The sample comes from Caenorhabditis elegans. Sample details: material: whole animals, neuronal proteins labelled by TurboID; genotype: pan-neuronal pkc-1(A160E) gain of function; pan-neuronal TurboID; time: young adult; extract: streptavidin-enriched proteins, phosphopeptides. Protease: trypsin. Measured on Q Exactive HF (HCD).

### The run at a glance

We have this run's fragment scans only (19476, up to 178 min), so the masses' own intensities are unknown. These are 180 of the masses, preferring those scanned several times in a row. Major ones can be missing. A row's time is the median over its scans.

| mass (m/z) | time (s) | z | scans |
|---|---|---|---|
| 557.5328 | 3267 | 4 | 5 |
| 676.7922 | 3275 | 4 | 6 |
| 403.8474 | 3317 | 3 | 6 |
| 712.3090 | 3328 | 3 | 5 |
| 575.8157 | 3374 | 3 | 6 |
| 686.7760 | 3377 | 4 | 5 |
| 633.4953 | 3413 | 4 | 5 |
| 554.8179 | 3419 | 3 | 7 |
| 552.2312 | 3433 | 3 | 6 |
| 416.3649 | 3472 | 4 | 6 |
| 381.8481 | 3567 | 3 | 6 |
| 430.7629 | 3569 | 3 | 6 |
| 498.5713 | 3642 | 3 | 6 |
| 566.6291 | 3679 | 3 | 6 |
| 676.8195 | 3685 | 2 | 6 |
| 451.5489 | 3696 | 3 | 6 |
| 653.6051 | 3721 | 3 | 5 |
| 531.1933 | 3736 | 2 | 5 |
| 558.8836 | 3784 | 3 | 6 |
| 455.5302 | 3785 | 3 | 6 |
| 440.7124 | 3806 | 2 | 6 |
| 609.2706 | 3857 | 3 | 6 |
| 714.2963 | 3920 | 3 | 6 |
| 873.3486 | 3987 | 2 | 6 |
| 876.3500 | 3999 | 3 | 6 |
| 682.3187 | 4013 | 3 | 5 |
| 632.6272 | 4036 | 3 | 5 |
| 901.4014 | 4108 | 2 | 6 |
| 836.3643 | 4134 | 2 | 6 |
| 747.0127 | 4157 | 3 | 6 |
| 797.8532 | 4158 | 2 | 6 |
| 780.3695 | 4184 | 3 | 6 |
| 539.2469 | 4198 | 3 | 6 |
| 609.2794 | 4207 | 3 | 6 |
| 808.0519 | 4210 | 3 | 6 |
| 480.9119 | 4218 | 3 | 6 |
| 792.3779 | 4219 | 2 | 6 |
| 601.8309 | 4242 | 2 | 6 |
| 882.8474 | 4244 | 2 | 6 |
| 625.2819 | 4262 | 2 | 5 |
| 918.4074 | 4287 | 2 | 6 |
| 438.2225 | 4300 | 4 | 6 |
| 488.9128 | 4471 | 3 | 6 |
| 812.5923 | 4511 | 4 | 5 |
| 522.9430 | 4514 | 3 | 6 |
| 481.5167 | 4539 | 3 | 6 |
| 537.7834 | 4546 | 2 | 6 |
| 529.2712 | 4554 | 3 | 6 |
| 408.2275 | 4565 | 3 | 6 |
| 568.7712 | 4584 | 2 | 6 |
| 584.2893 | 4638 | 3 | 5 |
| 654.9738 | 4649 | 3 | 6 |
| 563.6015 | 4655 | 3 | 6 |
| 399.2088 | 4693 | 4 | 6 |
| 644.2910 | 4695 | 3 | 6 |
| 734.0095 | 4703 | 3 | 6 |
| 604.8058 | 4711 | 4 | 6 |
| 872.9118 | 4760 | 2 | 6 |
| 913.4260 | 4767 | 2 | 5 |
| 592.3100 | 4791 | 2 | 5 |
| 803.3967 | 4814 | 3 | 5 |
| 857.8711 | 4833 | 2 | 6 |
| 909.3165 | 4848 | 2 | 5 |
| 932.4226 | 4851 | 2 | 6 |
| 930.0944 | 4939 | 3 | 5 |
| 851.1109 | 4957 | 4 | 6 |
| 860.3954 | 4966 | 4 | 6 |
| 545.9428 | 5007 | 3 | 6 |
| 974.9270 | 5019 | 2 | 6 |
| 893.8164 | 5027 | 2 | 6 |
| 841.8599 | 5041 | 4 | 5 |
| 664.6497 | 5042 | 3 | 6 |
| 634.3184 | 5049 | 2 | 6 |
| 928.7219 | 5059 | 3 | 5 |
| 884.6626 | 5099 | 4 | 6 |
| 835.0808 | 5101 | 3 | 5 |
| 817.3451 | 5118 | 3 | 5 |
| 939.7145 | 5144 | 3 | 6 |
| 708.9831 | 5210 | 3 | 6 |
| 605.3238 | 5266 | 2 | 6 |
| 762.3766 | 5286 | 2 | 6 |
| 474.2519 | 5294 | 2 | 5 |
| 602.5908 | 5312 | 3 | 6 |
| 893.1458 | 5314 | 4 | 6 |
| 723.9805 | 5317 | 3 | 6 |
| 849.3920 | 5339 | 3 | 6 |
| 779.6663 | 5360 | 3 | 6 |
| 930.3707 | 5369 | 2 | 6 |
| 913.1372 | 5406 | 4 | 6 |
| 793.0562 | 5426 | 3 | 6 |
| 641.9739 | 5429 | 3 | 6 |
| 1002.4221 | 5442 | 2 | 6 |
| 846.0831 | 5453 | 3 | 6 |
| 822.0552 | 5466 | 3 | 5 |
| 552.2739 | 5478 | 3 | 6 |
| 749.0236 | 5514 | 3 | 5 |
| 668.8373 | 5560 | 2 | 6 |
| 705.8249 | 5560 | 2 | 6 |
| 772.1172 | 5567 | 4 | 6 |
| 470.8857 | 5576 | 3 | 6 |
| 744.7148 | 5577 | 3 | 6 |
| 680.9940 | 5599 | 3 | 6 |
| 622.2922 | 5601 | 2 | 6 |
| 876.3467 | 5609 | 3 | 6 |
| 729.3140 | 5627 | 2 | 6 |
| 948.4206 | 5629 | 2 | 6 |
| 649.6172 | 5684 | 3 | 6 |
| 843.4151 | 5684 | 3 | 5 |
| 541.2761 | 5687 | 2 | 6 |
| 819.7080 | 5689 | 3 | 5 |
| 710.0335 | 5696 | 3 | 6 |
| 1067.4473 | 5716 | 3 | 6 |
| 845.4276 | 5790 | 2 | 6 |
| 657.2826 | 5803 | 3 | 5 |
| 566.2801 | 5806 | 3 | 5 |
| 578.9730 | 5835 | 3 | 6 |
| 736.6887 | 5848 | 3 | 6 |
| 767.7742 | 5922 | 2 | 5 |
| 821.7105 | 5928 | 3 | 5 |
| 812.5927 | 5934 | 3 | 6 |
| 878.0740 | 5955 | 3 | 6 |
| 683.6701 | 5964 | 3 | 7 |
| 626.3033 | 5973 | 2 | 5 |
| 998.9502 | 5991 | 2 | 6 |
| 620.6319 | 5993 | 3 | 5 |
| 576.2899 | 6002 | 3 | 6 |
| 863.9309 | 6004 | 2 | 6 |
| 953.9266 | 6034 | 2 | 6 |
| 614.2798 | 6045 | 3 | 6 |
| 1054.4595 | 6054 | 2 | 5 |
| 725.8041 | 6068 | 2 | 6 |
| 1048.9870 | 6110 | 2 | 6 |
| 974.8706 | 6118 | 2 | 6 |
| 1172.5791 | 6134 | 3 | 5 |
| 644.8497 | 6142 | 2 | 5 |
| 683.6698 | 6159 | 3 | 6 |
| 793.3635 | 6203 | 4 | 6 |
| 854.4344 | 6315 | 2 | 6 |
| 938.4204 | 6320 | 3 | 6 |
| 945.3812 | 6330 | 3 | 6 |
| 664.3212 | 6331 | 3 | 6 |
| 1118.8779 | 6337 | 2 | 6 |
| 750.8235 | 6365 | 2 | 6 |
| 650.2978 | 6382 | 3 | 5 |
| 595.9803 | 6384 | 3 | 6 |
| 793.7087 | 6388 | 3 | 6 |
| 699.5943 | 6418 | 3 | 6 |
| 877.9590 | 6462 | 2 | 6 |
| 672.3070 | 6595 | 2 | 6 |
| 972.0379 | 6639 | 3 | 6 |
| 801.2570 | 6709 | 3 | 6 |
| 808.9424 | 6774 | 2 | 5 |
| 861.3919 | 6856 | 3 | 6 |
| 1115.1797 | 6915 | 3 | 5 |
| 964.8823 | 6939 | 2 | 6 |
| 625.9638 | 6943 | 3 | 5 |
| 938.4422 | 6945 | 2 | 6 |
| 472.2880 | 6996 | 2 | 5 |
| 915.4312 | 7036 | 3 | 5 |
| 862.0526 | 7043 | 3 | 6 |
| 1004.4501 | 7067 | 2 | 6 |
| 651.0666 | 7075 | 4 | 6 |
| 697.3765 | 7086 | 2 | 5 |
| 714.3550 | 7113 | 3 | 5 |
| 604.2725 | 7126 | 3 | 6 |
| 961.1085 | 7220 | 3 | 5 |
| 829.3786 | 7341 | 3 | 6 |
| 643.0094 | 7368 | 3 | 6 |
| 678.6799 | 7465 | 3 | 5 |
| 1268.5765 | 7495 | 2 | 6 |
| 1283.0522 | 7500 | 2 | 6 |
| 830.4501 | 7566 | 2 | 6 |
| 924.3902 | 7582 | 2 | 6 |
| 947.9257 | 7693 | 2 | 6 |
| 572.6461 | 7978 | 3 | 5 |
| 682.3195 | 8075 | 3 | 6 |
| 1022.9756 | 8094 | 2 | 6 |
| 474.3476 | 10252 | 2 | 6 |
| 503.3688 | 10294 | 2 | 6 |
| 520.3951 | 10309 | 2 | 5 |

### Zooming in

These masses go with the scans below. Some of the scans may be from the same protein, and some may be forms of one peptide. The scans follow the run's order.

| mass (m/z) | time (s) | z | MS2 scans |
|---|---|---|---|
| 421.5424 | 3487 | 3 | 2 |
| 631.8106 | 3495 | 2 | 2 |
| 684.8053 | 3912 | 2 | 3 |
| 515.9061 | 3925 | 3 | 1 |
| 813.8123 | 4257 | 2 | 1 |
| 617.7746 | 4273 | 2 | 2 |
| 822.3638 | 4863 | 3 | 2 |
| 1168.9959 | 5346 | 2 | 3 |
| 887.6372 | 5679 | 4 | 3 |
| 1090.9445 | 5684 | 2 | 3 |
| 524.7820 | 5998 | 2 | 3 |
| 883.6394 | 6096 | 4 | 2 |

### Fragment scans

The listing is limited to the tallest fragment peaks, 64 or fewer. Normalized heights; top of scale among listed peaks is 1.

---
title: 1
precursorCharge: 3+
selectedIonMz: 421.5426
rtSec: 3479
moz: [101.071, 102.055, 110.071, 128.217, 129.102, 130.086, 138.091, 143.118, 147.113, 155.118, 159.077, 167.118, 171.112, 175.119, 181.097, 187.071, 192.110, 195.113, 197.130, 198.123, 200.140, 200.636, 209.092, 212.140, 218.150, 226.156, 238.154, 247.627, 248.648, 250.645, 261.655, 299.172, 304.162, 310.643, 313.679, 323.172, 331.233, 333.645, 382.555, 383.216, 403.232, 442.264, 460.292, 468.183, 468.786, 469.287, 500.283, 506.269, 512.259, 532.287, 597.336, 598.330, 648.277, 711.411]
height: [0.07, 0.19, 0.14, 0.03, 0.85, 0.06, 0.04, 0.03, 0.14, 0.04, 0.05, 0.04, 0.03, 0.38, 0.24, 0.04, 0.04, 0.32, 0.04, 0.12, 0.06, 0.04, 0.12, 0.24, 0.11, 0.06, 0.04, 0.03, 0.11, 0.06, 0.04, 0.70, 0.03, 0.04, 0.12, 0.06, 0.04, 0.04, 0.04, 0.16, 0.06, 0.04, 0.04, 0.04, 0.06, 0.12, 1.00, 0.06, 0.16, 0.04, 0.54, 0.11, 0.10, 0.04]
Interpreted peaks:
  175.119 y1 +R
  304.162 y2 +E
  403.232 y3 +V
  500.283 y4 +P
  250.645 y4^2
  597.336 y5 +P
  299.172 y5^2
  200.140 b2 +AK
  468.183 b4 +TS[Phospho]
  333.645 b6^2 +PT
  648.277 b6-H2O
  167.118 int(PP-CO)
  195.113 int(PP)
  197.130 int(PV)
  102.055 imm. E
Candidates: {"AKTS[Phospho]PTPPVER": 0.80, "AKT[Phospho]SPTPPVER": 0.15}
The peaks do not settle the modification site.
From: CAP-Gly domain-containing linker protein 1 homolog (clip-1, P34531)

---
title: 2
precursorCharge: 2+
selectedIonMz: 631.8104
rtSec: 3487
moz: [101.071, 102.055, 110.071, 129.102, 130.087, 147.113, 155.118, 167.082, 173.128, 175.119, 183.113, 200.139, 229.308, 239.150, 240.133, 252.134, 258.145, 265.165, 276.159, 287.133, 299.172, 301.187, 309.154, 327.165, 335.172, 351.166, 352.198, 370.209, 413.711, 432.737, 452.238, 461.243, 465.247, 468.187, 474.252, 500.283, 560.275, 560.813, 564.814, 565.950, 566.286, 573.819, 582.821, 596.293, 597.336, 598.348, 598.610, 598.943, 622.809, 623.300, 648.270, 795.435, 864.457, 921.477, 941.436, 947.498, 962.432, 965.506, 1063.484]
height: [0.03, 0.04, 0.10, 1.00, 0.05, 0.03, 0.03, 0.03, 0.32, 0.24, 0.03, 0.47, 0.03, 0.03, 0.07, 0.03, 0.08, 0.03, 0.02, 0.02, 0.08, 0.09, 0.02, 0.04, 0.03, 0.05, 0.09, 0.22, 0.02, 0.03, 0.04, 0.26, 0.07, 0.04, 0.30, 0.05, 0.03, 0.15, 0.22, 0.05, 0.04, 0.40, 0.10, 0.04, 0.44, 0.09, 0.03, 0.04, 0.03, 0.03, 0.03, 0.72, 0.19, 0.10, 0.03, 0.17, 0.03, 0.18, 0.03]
Interpreted peaks:
  175.119 y1 +R
  500.283 y4 +PVE
  597.336 y5 +P
  299.172 y5^2
  795.435 y7 +PT
  962.432 y8 +S[Phospho]
  1063.484 y9 +T
  596.293 y10^2 +K
  200.139 b2 +AK
  301.187 b3 +T
  468.187 b4 +S[Phospho]
  287.133 y2-NH3
  864.457 y8-H3PO4
  432.737 y8-H3PO4^2
  965.506 y9-H3PO4
  183.113 b2-NH3
  370.209 b4-H3PO4
  648.270 b6-H2O
  582.821 p-H3PO4^2
  622.809 p-H2O^2
  623.300 p-NH3^2
  102.055 imm. E
Candidates: {"AKTS[Phospho]PTPPVER": 0.99}
From: CAP-Gly domain-containing linker protein 1 homolog (clip-1, P34531)

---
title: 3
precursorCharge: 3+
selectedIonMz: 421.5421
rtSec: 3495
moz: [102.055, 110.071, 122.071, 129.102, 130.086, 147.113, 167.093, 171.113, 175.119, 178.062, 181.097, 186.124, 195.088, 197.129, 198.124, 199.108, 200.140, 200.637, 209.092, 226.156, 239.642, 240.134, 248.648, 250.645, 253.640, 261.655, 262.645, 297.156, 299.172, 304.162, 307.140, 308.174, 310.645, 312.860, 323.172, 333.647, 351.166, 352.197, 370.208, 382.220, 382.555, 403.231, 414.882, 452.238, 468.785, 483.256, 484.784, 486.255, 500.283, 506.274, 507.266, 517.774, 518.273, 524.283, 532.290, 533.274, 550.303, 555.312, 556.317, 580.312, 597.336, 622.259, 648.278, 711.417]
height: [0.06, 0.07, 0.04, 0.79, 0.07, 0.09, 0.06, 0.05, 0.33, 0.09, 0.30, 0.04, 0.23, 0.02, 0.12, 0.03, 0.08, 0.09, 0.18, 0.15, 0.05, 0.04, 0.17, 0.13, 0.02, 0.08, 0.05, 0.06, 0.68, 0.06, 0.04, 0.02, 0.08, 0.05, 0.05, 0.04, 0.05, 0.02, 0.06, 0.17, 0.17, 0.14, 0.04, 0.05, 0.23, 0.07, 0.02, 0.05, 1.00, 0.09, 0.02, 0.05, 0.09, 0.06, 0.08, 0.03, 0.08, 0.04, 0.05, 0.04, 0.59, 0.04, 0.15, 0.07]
The same neutral mass as scan 2, at another charge and at about the same time. The peaks in common include scan 2's b2, y1, y4, y5 and y5^2.
Interpreted peaks:
  175.119 y1 +R
  304.162 y2 +E
  403.231 y3 +V
  500.283 y4 +P
  250.645 y4^2
  597.336 y5 +P
  299.172 y5^2
  200.140 b2 +AK
  333.647 b6^2
  483.256 y4-NH3
  580.312 y5-NH3
  370.208 b4-H3PO4
  648.278 b6-H2O
  171.113 int(PT-CO)
  181.097 int(PT-H2O)
  197.129 int(PV)
  199.108 int(PT)
  102.055 imm. E
Candidates: {"AKTS[Phospho]PTPPVER": 0.85, "AKT[Phospho]SPTPPVER": 0.10}
The peaks do not settle the modification site.
From: CAP-Gly domain-containing linker protein 1 homolog (clip-1, P34531)

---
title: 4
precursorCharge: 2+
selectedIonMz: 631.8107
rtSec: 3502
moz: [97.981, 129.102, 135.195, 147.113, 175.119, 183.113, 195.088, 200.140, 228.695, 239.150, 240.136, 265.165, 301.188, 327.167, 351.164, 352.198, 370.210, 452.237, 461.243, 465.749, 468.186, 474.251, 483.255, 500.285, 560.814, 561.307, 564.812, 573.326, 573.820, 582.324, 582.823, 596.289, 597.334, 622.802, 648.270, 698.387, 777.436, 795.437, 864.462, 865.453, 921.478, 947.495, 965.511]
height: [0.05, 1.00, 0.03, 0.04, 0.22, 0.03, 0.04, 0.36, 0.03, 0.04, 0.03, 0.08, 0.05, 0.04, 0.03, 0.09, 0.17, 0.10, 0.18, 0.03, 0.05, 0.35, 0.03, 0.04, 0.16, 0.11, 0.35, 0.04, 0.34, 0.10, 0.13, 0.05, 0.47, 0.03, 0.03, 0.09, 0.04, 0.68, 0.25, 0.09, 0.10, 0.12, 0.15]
The same precursor as scan 2 and at about the same time. Recurring here: scan 2's b2, b3, b4, y1, y4, y5, y7 and y10^2.
Interpreted peaks:
  175.119 y1 +R
  500.285 y4 +PVE
  597.334 y5 +P
  698.387 y6 +T
  795.437 y7 +P
  596.289 y10^2 +KTS[Phospho]
  200.140 b2 +AK
  301.188 b3 +T
  468.186 b4 +S[Phospho]
  483.255 y4-NH3
  777.436 y7-H2O
  864.462 y8-H3PO4
  965.511 y9-H3PO4
  183.113 b2-NH3
  370.210 b4-H3PO4
  648.270 b6-H2O
  582.823 p-H3PO4^2
  622.802 p-H2O^2
Candidates: {"AKTS[Phospho]PTPPVER": 0.99}
From: CAP-Gly domain-containing linker protein 1 homolog (clip-1, P34531)

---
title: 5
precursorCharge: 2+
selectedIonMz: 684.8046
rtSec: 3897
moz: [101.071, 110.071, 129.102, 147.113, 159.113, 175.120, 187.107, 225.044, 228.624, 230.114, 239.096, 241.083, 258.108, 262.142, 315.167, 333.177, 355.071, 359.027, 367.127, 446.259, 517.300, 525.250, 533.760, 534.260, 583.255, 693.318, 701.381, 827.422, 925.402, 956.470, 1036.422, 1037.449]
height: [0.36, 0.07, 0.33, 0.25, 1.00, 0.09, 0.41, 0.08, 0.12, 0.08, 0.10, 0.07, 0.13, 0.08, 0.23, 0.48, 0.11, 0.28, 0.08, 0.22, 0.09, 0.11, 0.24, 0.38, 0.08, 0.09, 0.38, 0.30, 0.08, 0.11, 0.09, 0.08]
Interpreted peaks:
  147.113 y1 +K
  262.142 y2 +D
  333.177 y3 +A
  446.259 y4 +I
  517.300 y5 +A
  701.381 y7 +PS
  925.402 y9 +GS[Phospho]
  187.107 b2 +SV
  315.167 b3 +Q
  1036.422 b10
  129.102 y1-H2O
  827.422 y9-H3PO4
  956.470 y10-H3PO4
  159.113 a2
  230.114 int(QE-CO)
  258.108 int(QE)
  101.071 imm. Q
Candidates: {"SVQEGS[Phospho]PSAIADK": 0.99}
From: Rab-GAP TBC domain-containing protein (tbc-16, Q20600)

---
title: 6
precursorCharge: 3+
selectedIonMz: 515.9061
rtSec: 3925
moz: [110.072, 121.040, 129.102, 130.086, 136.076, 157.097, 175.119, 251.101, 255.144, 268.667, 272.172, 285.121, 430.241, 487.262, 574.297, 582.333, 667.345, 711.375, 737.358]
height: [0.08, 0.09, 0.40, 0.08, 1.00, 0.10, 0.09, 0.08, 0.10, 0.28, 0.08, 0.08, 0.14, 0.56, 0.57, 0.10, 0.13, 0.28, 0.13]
Interpreted peaks:
  175.119 y1 +R
  272.172 y2 +P
  430.241 y4 +SA
  487.262 y5 +G
  574.297 y6 +S
  737.358 y7 +Y
  255.144 y2-NH3
  582.333 b6-H3PO4
  711.375 b7-H3PO4
  251.101 int(YS)
  136.076 imm. Y
Candidates: {"RLATS[Phospho]AEYSGSAPR": 0.60, "RLAT[Phospho]SAEYSGSAPR": 0.40}
The peaks do not settle the modification site.
From: Protein cab-1 (cab-1, Q93249)

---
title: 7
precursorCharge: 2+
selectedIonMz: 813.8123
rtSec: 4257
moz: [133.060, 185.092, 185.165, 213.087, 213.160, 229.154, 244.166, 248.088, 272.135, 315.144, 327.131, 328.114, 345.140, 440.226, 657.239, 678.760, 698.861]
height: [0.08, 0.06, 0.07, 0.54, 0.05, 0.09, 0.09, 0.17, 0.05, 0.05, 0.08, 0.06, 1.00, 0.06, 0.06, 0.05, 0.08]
Interpreted peaks:
  133.060 y1 +N
  248.088 y2 +D
  345.140 y3 +P
  327.131 y3-H2O
  328.114 y3-NH3
  185.092 int(PD-CO)
  213.087 int(PD)
Candidates: {"LANTQLDS[Phospho]DDEPDN": 0.35, "LANT[Phospho]QLDSDDEPDN": 0.20, "anything else": 0.45}
The peaks do not settle the modification site.
From: Protein SHQ1 homolog (Y48A5A.1, Q9TYM6), if the peptide is right

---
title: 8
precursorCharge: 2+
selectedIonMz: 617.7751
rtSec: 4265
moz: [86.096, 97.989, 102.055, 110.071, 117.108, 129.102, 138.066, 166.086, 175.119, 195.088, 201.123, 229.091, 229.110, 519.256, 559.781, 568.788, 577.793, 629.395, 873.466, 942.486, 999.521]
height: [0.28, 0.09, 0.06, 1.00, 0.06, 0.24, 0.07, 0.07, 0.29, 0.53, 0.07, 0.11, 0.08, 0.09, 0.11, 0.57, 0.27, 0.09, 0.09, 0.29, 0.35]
Interpreted peaks:
  175.119 y1 +R
  629.395 y5
  873.466 y7 +ED
  195.088 b2 +HG
  942.486 y8-H3PO4
  999.521 y9-H3PO4
  568.788 p-H3PO4^2
  86.096 imm. L/I
  102.055 imm. E
  110.071 imm. H
Candidates: {"HGS[Phospho]EDIIVER": 0.85, "anything else": 0.15}
From: Vacuolar protein sorting-associated protein 54 (vps-54, Q22639)

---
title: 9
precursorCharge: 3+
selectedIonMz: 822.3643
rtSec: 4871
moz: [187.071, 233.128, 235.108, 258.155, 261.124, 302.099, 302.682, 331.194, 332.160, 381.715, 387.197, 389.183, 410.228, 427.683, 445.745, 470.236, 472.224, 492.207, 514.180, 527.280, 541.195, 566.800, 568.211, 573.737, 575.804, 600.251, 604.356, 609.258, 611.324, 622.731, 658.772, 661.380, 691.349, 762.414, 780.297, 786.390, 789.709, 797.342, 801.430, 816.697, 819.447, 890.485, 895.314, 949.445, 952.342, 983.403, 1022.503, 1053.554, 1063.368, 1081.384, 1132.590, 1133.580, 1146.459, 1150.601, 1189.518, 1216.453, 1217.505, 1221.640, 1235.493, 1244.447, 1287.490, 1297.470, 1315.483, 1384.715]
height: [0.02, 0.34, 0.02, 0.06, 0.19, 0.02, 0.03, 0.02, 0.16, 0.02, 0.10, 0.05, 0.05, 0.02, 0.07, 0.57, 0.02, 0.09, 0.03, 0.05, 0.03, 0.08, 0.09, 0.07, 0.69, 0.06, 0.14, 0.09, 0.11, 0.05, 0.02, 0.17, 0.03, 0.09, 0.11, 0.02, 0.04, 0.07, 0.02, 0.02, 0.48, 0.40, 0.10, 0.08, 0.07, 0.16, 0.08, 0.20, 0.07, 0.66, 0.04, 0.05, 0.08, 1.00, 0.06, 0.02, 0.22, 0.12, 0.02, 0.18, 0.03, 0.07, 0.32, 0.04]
Interpreted peaks:
  604.356 y5
  302.682 y5^2
  661.380 y6 +G
  331.194 y6^2
  381.715 y7^2 +T
  819.447 y8 +G
  410.228 y8^2
  890.485 y9 +A
  445.745 y9^2
  1053.554 y10 +Y
  527.280 y10^2
  1150.601 y11 +P
  575.804 y11^2
  1221.640 y12 +A
  611.324 y12^2
  1384.715 y13 +Y
  949.445 y18^2
  258.155 b2 +RT
  387.197 b3 +E
  568.211 b4 +T[Phospho]
  780.297 b6 +PD
  895.314 b7 +D
  952.342 b8 +G
  1081.384 b9 +E
  541.195 b9^2
  1244.447 b10 +Y
  622.731 b10^2
  1315.483 b11 +A
  801.430 y8-H2O
  1132.590 y11-H2O
  1133.580 y11-NH3
  566.800 y11-H2O^2
  470.236 b4-H3PO4
  797.342 b7-H3PO4
  427.683 b8-H3PO4^2
  983.403 b9-H3PO4
  1063.368 b9-H2O
  492.207 b9-H3PO4^2
  1146.459 b10-H3PO4
  573.737 b10-H3PO4^2
  1217.505 b11-H3PO4
  1297.470 b11-H2O
  609.258 b11-H3PO4^2
  1216.453 a10
  1287.490 a11
  789.709 p-H3PO4^3
  816.697 p-NH3^3
  187.071 int(GE)
  233.128 int(PY-CO)
  235.108 int(YA)
  261.124 int(PY)
  302.099 int(DGE)
  332.160 int(YAP)
  389.183 int(PYAG)
  514.180 int(PDDGE)
Candidates: {"RTET[Phospho]PDDGEYAPYAGTGPGFRK": 0.99}
From: Protein cab-1 (cab-1, Q93249)

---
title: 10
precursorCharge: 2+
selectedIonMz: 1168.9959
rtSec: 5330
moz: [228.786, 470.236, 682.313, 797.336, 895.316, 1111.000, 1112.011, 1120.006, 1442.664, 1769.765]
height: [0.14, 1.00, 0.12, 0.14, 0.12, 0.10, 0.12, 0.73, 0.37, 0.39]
Interpreted peaks:
  1442.664 y14
  1769.765 y17 +PDD
  895.316 b7
  470.236 b4-H3PO4
  682.313 b6-H3PO4
  797.336 b7-H3PO4
  1120.006 p-H3PO4^2
Candidates: {"RTET[Phospho]PDDGEYAPYAGTGPGFR": 0.60, "anything else": 0.40}
From: Protein cab-1 (cab-1, Q93249), if the peptide is right

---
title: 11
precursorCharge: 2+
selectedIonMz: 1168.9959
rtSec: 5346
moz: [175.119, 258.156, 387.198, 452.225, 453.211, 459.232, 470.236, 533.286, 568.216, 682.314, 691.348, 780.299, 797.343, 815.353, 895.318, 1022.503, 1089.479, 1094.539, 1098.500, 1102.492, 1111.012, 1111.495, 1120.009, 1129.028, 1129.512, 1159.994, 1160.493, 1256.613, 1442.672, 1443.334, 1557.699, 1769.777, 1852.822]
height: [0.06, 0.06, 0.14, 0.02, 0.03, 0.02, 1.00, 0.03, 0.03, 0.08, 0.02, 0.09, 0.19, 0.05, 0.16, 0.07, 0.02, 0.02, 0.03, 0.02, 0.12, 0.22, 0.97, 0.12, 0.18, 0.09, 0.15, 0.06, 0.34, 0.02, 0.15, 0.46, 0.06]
Against scan 9, this peptide measures about 128.09 Da lighter. Shared peaks include that scan's b2, b3, b4, b6 and b7. Shifted by that mass: scan 9's y6 to 533.286 (y5 here), y8 to 691.348 (y7 here), y11 to 1022.503 (y10 here), y13 to 1256.613 (y12 here).
Interpreted peaks:
  175.119 y1 +R
  533.286 y5
  691.348 y7 +GT
  1022.503 y10 +PYA
  1256.613 y12 +YA
  1442.672 y14 +GE
  1557.699 y15 +D
  1769.777 y17 +PD
  258.156 b2 +RT
  387.198 b3 +E
  568.216 b4 +T[Phospho]
  780.299 b6 +PD
  895.318 b7 +D
  459.232 y4-NH3
  1852.822 y18-H3PO4
  470.236 b4-H3PO4
  682.314 b6-H3PO4
  797.343 b7-H3PO4
  1120.009 p-H3PO4^2
  1159.994 p-H2O^2
  1160.493 p-NH3^2
Candidates: {"RTET[Phospho]PDDGEYAPYAGTGPGFR": 0.99}
From: Protein cab-1 (cab-1, Q93249)

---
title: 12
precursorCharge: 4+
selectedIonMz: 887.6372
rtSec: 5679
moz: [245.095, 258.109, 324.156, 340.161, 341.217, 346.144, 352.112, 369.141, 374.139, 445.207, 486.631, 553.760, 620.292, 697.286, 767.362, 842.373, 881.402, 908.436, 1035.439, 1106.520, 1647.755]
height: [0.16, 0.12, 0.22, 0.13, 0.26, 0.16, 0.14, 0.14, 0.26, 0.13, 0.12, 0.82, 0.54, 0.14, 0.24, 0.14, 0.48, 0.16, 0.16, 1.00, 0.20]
Interpreted peaks:
  620.292 y6
  767.362 y7 +F
  881.402 y8 +N
  1106.520 y10 +PQ
  553.760 y10^2
  258.109 b2 +EQ
  369.141 b3-H2O
  1647.755 b14-H3PO4
  245.095 int(PM[Oxidation])
  324.156 int(PPE)
  340.161 int(PQN)
  374.139 int(EPM[Oxidation])
  445.207 int(EPAF)
  697.286 int(PPEPM[Oxidation]E)
Candidates: {"EQEPAFEPEKLHET[Phospho]PPEPM[Oxidation]EPQNFGESEAK": 0.60, "anything else": 0.40}
From: Conserved oligomeric Golgi complex subunit 8 (cogc-8, O44502), if the peptide is right

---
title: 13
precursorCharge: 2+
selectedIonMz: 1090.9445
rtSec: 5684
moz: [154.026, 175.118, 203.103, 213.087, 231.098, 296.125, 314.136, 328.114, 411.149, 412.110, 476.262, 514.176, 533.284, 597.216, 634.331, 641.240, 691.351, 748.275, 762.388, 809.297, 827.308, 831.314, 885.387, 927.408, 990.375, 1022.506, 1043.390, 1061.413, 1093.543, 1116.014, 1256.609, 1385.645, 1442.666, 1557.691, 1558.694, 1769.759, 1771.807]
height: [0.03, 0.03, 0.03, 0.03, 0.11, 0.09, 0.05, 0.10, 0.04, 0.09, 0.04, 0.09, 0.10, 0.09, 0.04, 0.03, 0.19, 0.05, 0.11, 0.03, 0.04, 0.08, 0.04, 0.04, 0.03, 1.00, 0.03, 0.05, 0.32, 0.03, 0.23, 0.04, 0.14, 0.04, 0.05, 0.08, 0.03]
Against scan 11, the neutral mass is about 156.10 Da lighter. Recurring here: that scan's y1, y5, y7, y10, y12, y14, y15 and y17. Moved by the same mass: that scan's b3 to 231.098 (b2 here), b4 to 412.110 (b3 here).
Interpreted peaks:
  175.118 y1 +R
  476.262 y4 +PGF
  533.284 y5 +G
  634.331 y6 +T
  691.351 y7 +G
  762.388 y8 +A
  1022.506 y10 +PY
  1093.543 y11 +A
  1256.609 y12 +Y
  1385.645 y13 +E
  1442.666 y14 +G
  1557.691 y15 +D
  1769.759 y17 +PD
  885.387 y17^2
  231.098 b2 +TE
  412.110 b3 +T[Phospho]
  213.087 b2-H2O
  314.136 b3-H3PO4
  641.240 b6-H3PO4
  827.308 b8-H3PO4
  990.375 b9-H3PO4
  1061.413 b10-H3PO4
  203.103 a2
  328.114 int(PDD)
  514.176 int(PDDGE)
  1558.694 y15+i
Candidates: {"TET[Phospho]PDDGEYAPYAGTGPGFR": 0.95}
From: Protein cab-1 (cab-1, Q93249)

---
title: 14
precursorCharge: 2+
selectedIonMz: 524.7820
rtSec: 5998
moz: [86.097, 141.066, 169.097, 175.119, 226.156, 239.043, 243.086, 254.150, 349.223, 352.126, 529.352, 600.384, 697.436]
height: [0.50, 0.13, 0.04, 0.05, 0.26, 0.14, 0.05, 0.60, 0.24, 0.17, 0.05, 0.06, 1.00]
Interpreted peaks:
  175.119 y1 +R
  529.352 y4 +LQL
  600.384 y5 +A
  697.436 y6 +P
  349.223 y6^2
  239.043 b2 +S[Phospho]A
  352.126 b3 +L
  141.066 b2-H3PO4
  254.150 b3-H3PO4
  169.097 int(PA)
  86.097 imm. L/I
Candidates: {"S[Phospho]ALPALQLR": 0.99}
From: CAP-Gly domain-containing linker protein 1 homolog (clip-1, P34531)

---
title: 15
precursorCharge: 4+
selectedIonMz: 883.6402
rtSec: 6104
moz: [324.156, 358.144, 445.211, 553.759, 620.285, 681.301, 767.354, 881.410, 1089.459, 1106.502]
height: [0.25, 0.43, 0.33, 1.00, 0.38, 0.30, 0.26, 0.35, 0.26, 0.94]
Interpreted peaks:
  620.285 y6
  767.354 y7 +F
  881.410 y8 +N
  1106.502 y10 +PQ
  553.759 y10^2
  324.156 int(PPE)
  358.144 int(EPM)
Candidates: {"EQEPAFEPEKLHET[Phospho]PPEPMEPQNFGESEAK": 0.60, "anything else": 0.40}
From: Conserved oligomeric Golgi complex subunit 8 (cogc-8, O44502), if the peptide is right

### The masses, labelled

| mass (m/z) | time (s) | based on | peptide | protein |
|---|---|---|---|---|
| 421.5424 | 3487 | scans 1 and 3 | AKTS[Phospho]PTPPVER (site uncertain) | clip-1 |
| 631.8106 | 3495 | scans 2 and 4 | AKTS[Phospho]PTPPVER | clip-1 |
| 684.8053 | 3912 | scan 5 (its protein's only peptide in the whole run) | SVQEGS[Phospho]PSAIADK | tbc-16 (rests on one peptide) |
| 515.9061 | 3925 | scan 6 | RLATS[Phospho]AEYSGSAPR (site uncertain) | cab-1 |
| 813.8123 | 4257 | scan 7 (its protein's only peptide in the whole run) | LANTQLDS[Phospho]DDEPDN (only a guess) | Y48A5A.1, if the peptide is right (rests on one peptide) |
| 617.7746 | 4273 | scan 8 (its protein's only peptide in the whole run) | HGS[Phospho]EDIIVER | vps-54 (rests on one peptide) |
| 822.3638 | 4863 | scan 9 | RTET[Phospho]PDDGEYAPYAGTGPGFRK | cab-1 |
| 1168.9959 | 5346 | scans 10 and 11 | RTET[Phospho]PDDGEYAPYAGTGPGFR | cab-1 |
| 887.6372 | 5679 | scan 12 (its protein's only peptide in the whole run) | EQEPAFEPEKLHET[Phospho]PPEPM[Oxidation]EPQNFGESEAK (uncertain) | cogc-8, if the peptide is right (rests on one peptide) |
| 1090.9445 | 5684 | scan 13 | TET[Phospho]PDDGEYAPYAGTGPGFR | cab-1 |
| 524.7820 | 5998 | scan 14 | S[Phospho]ALPALQLR | clip-1 |
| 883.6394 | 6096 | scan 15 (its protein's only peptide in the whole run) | EQEPAFEPEKLHET[Phospho]PPEPMEPQNFGESEAK (uncertain) | cogc-8, if the peptide is right (rests on one peptide) |

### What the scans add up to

- Scans 1, 2, 3, 4 and 14: 2 peptides of CAP-Gly domain-containing linker protein 1 homolog (clip-1, P34531). These scans cover residues 107-115 and 439-449 of its 937 residues.
- Scans 6, 9, 11 and 13: 4 peptides of Protein cab-1 (cab-1, Q93249). These scans cover residues 281-294 and 329-350 of its 425 residues. Scan 10 may belong here too.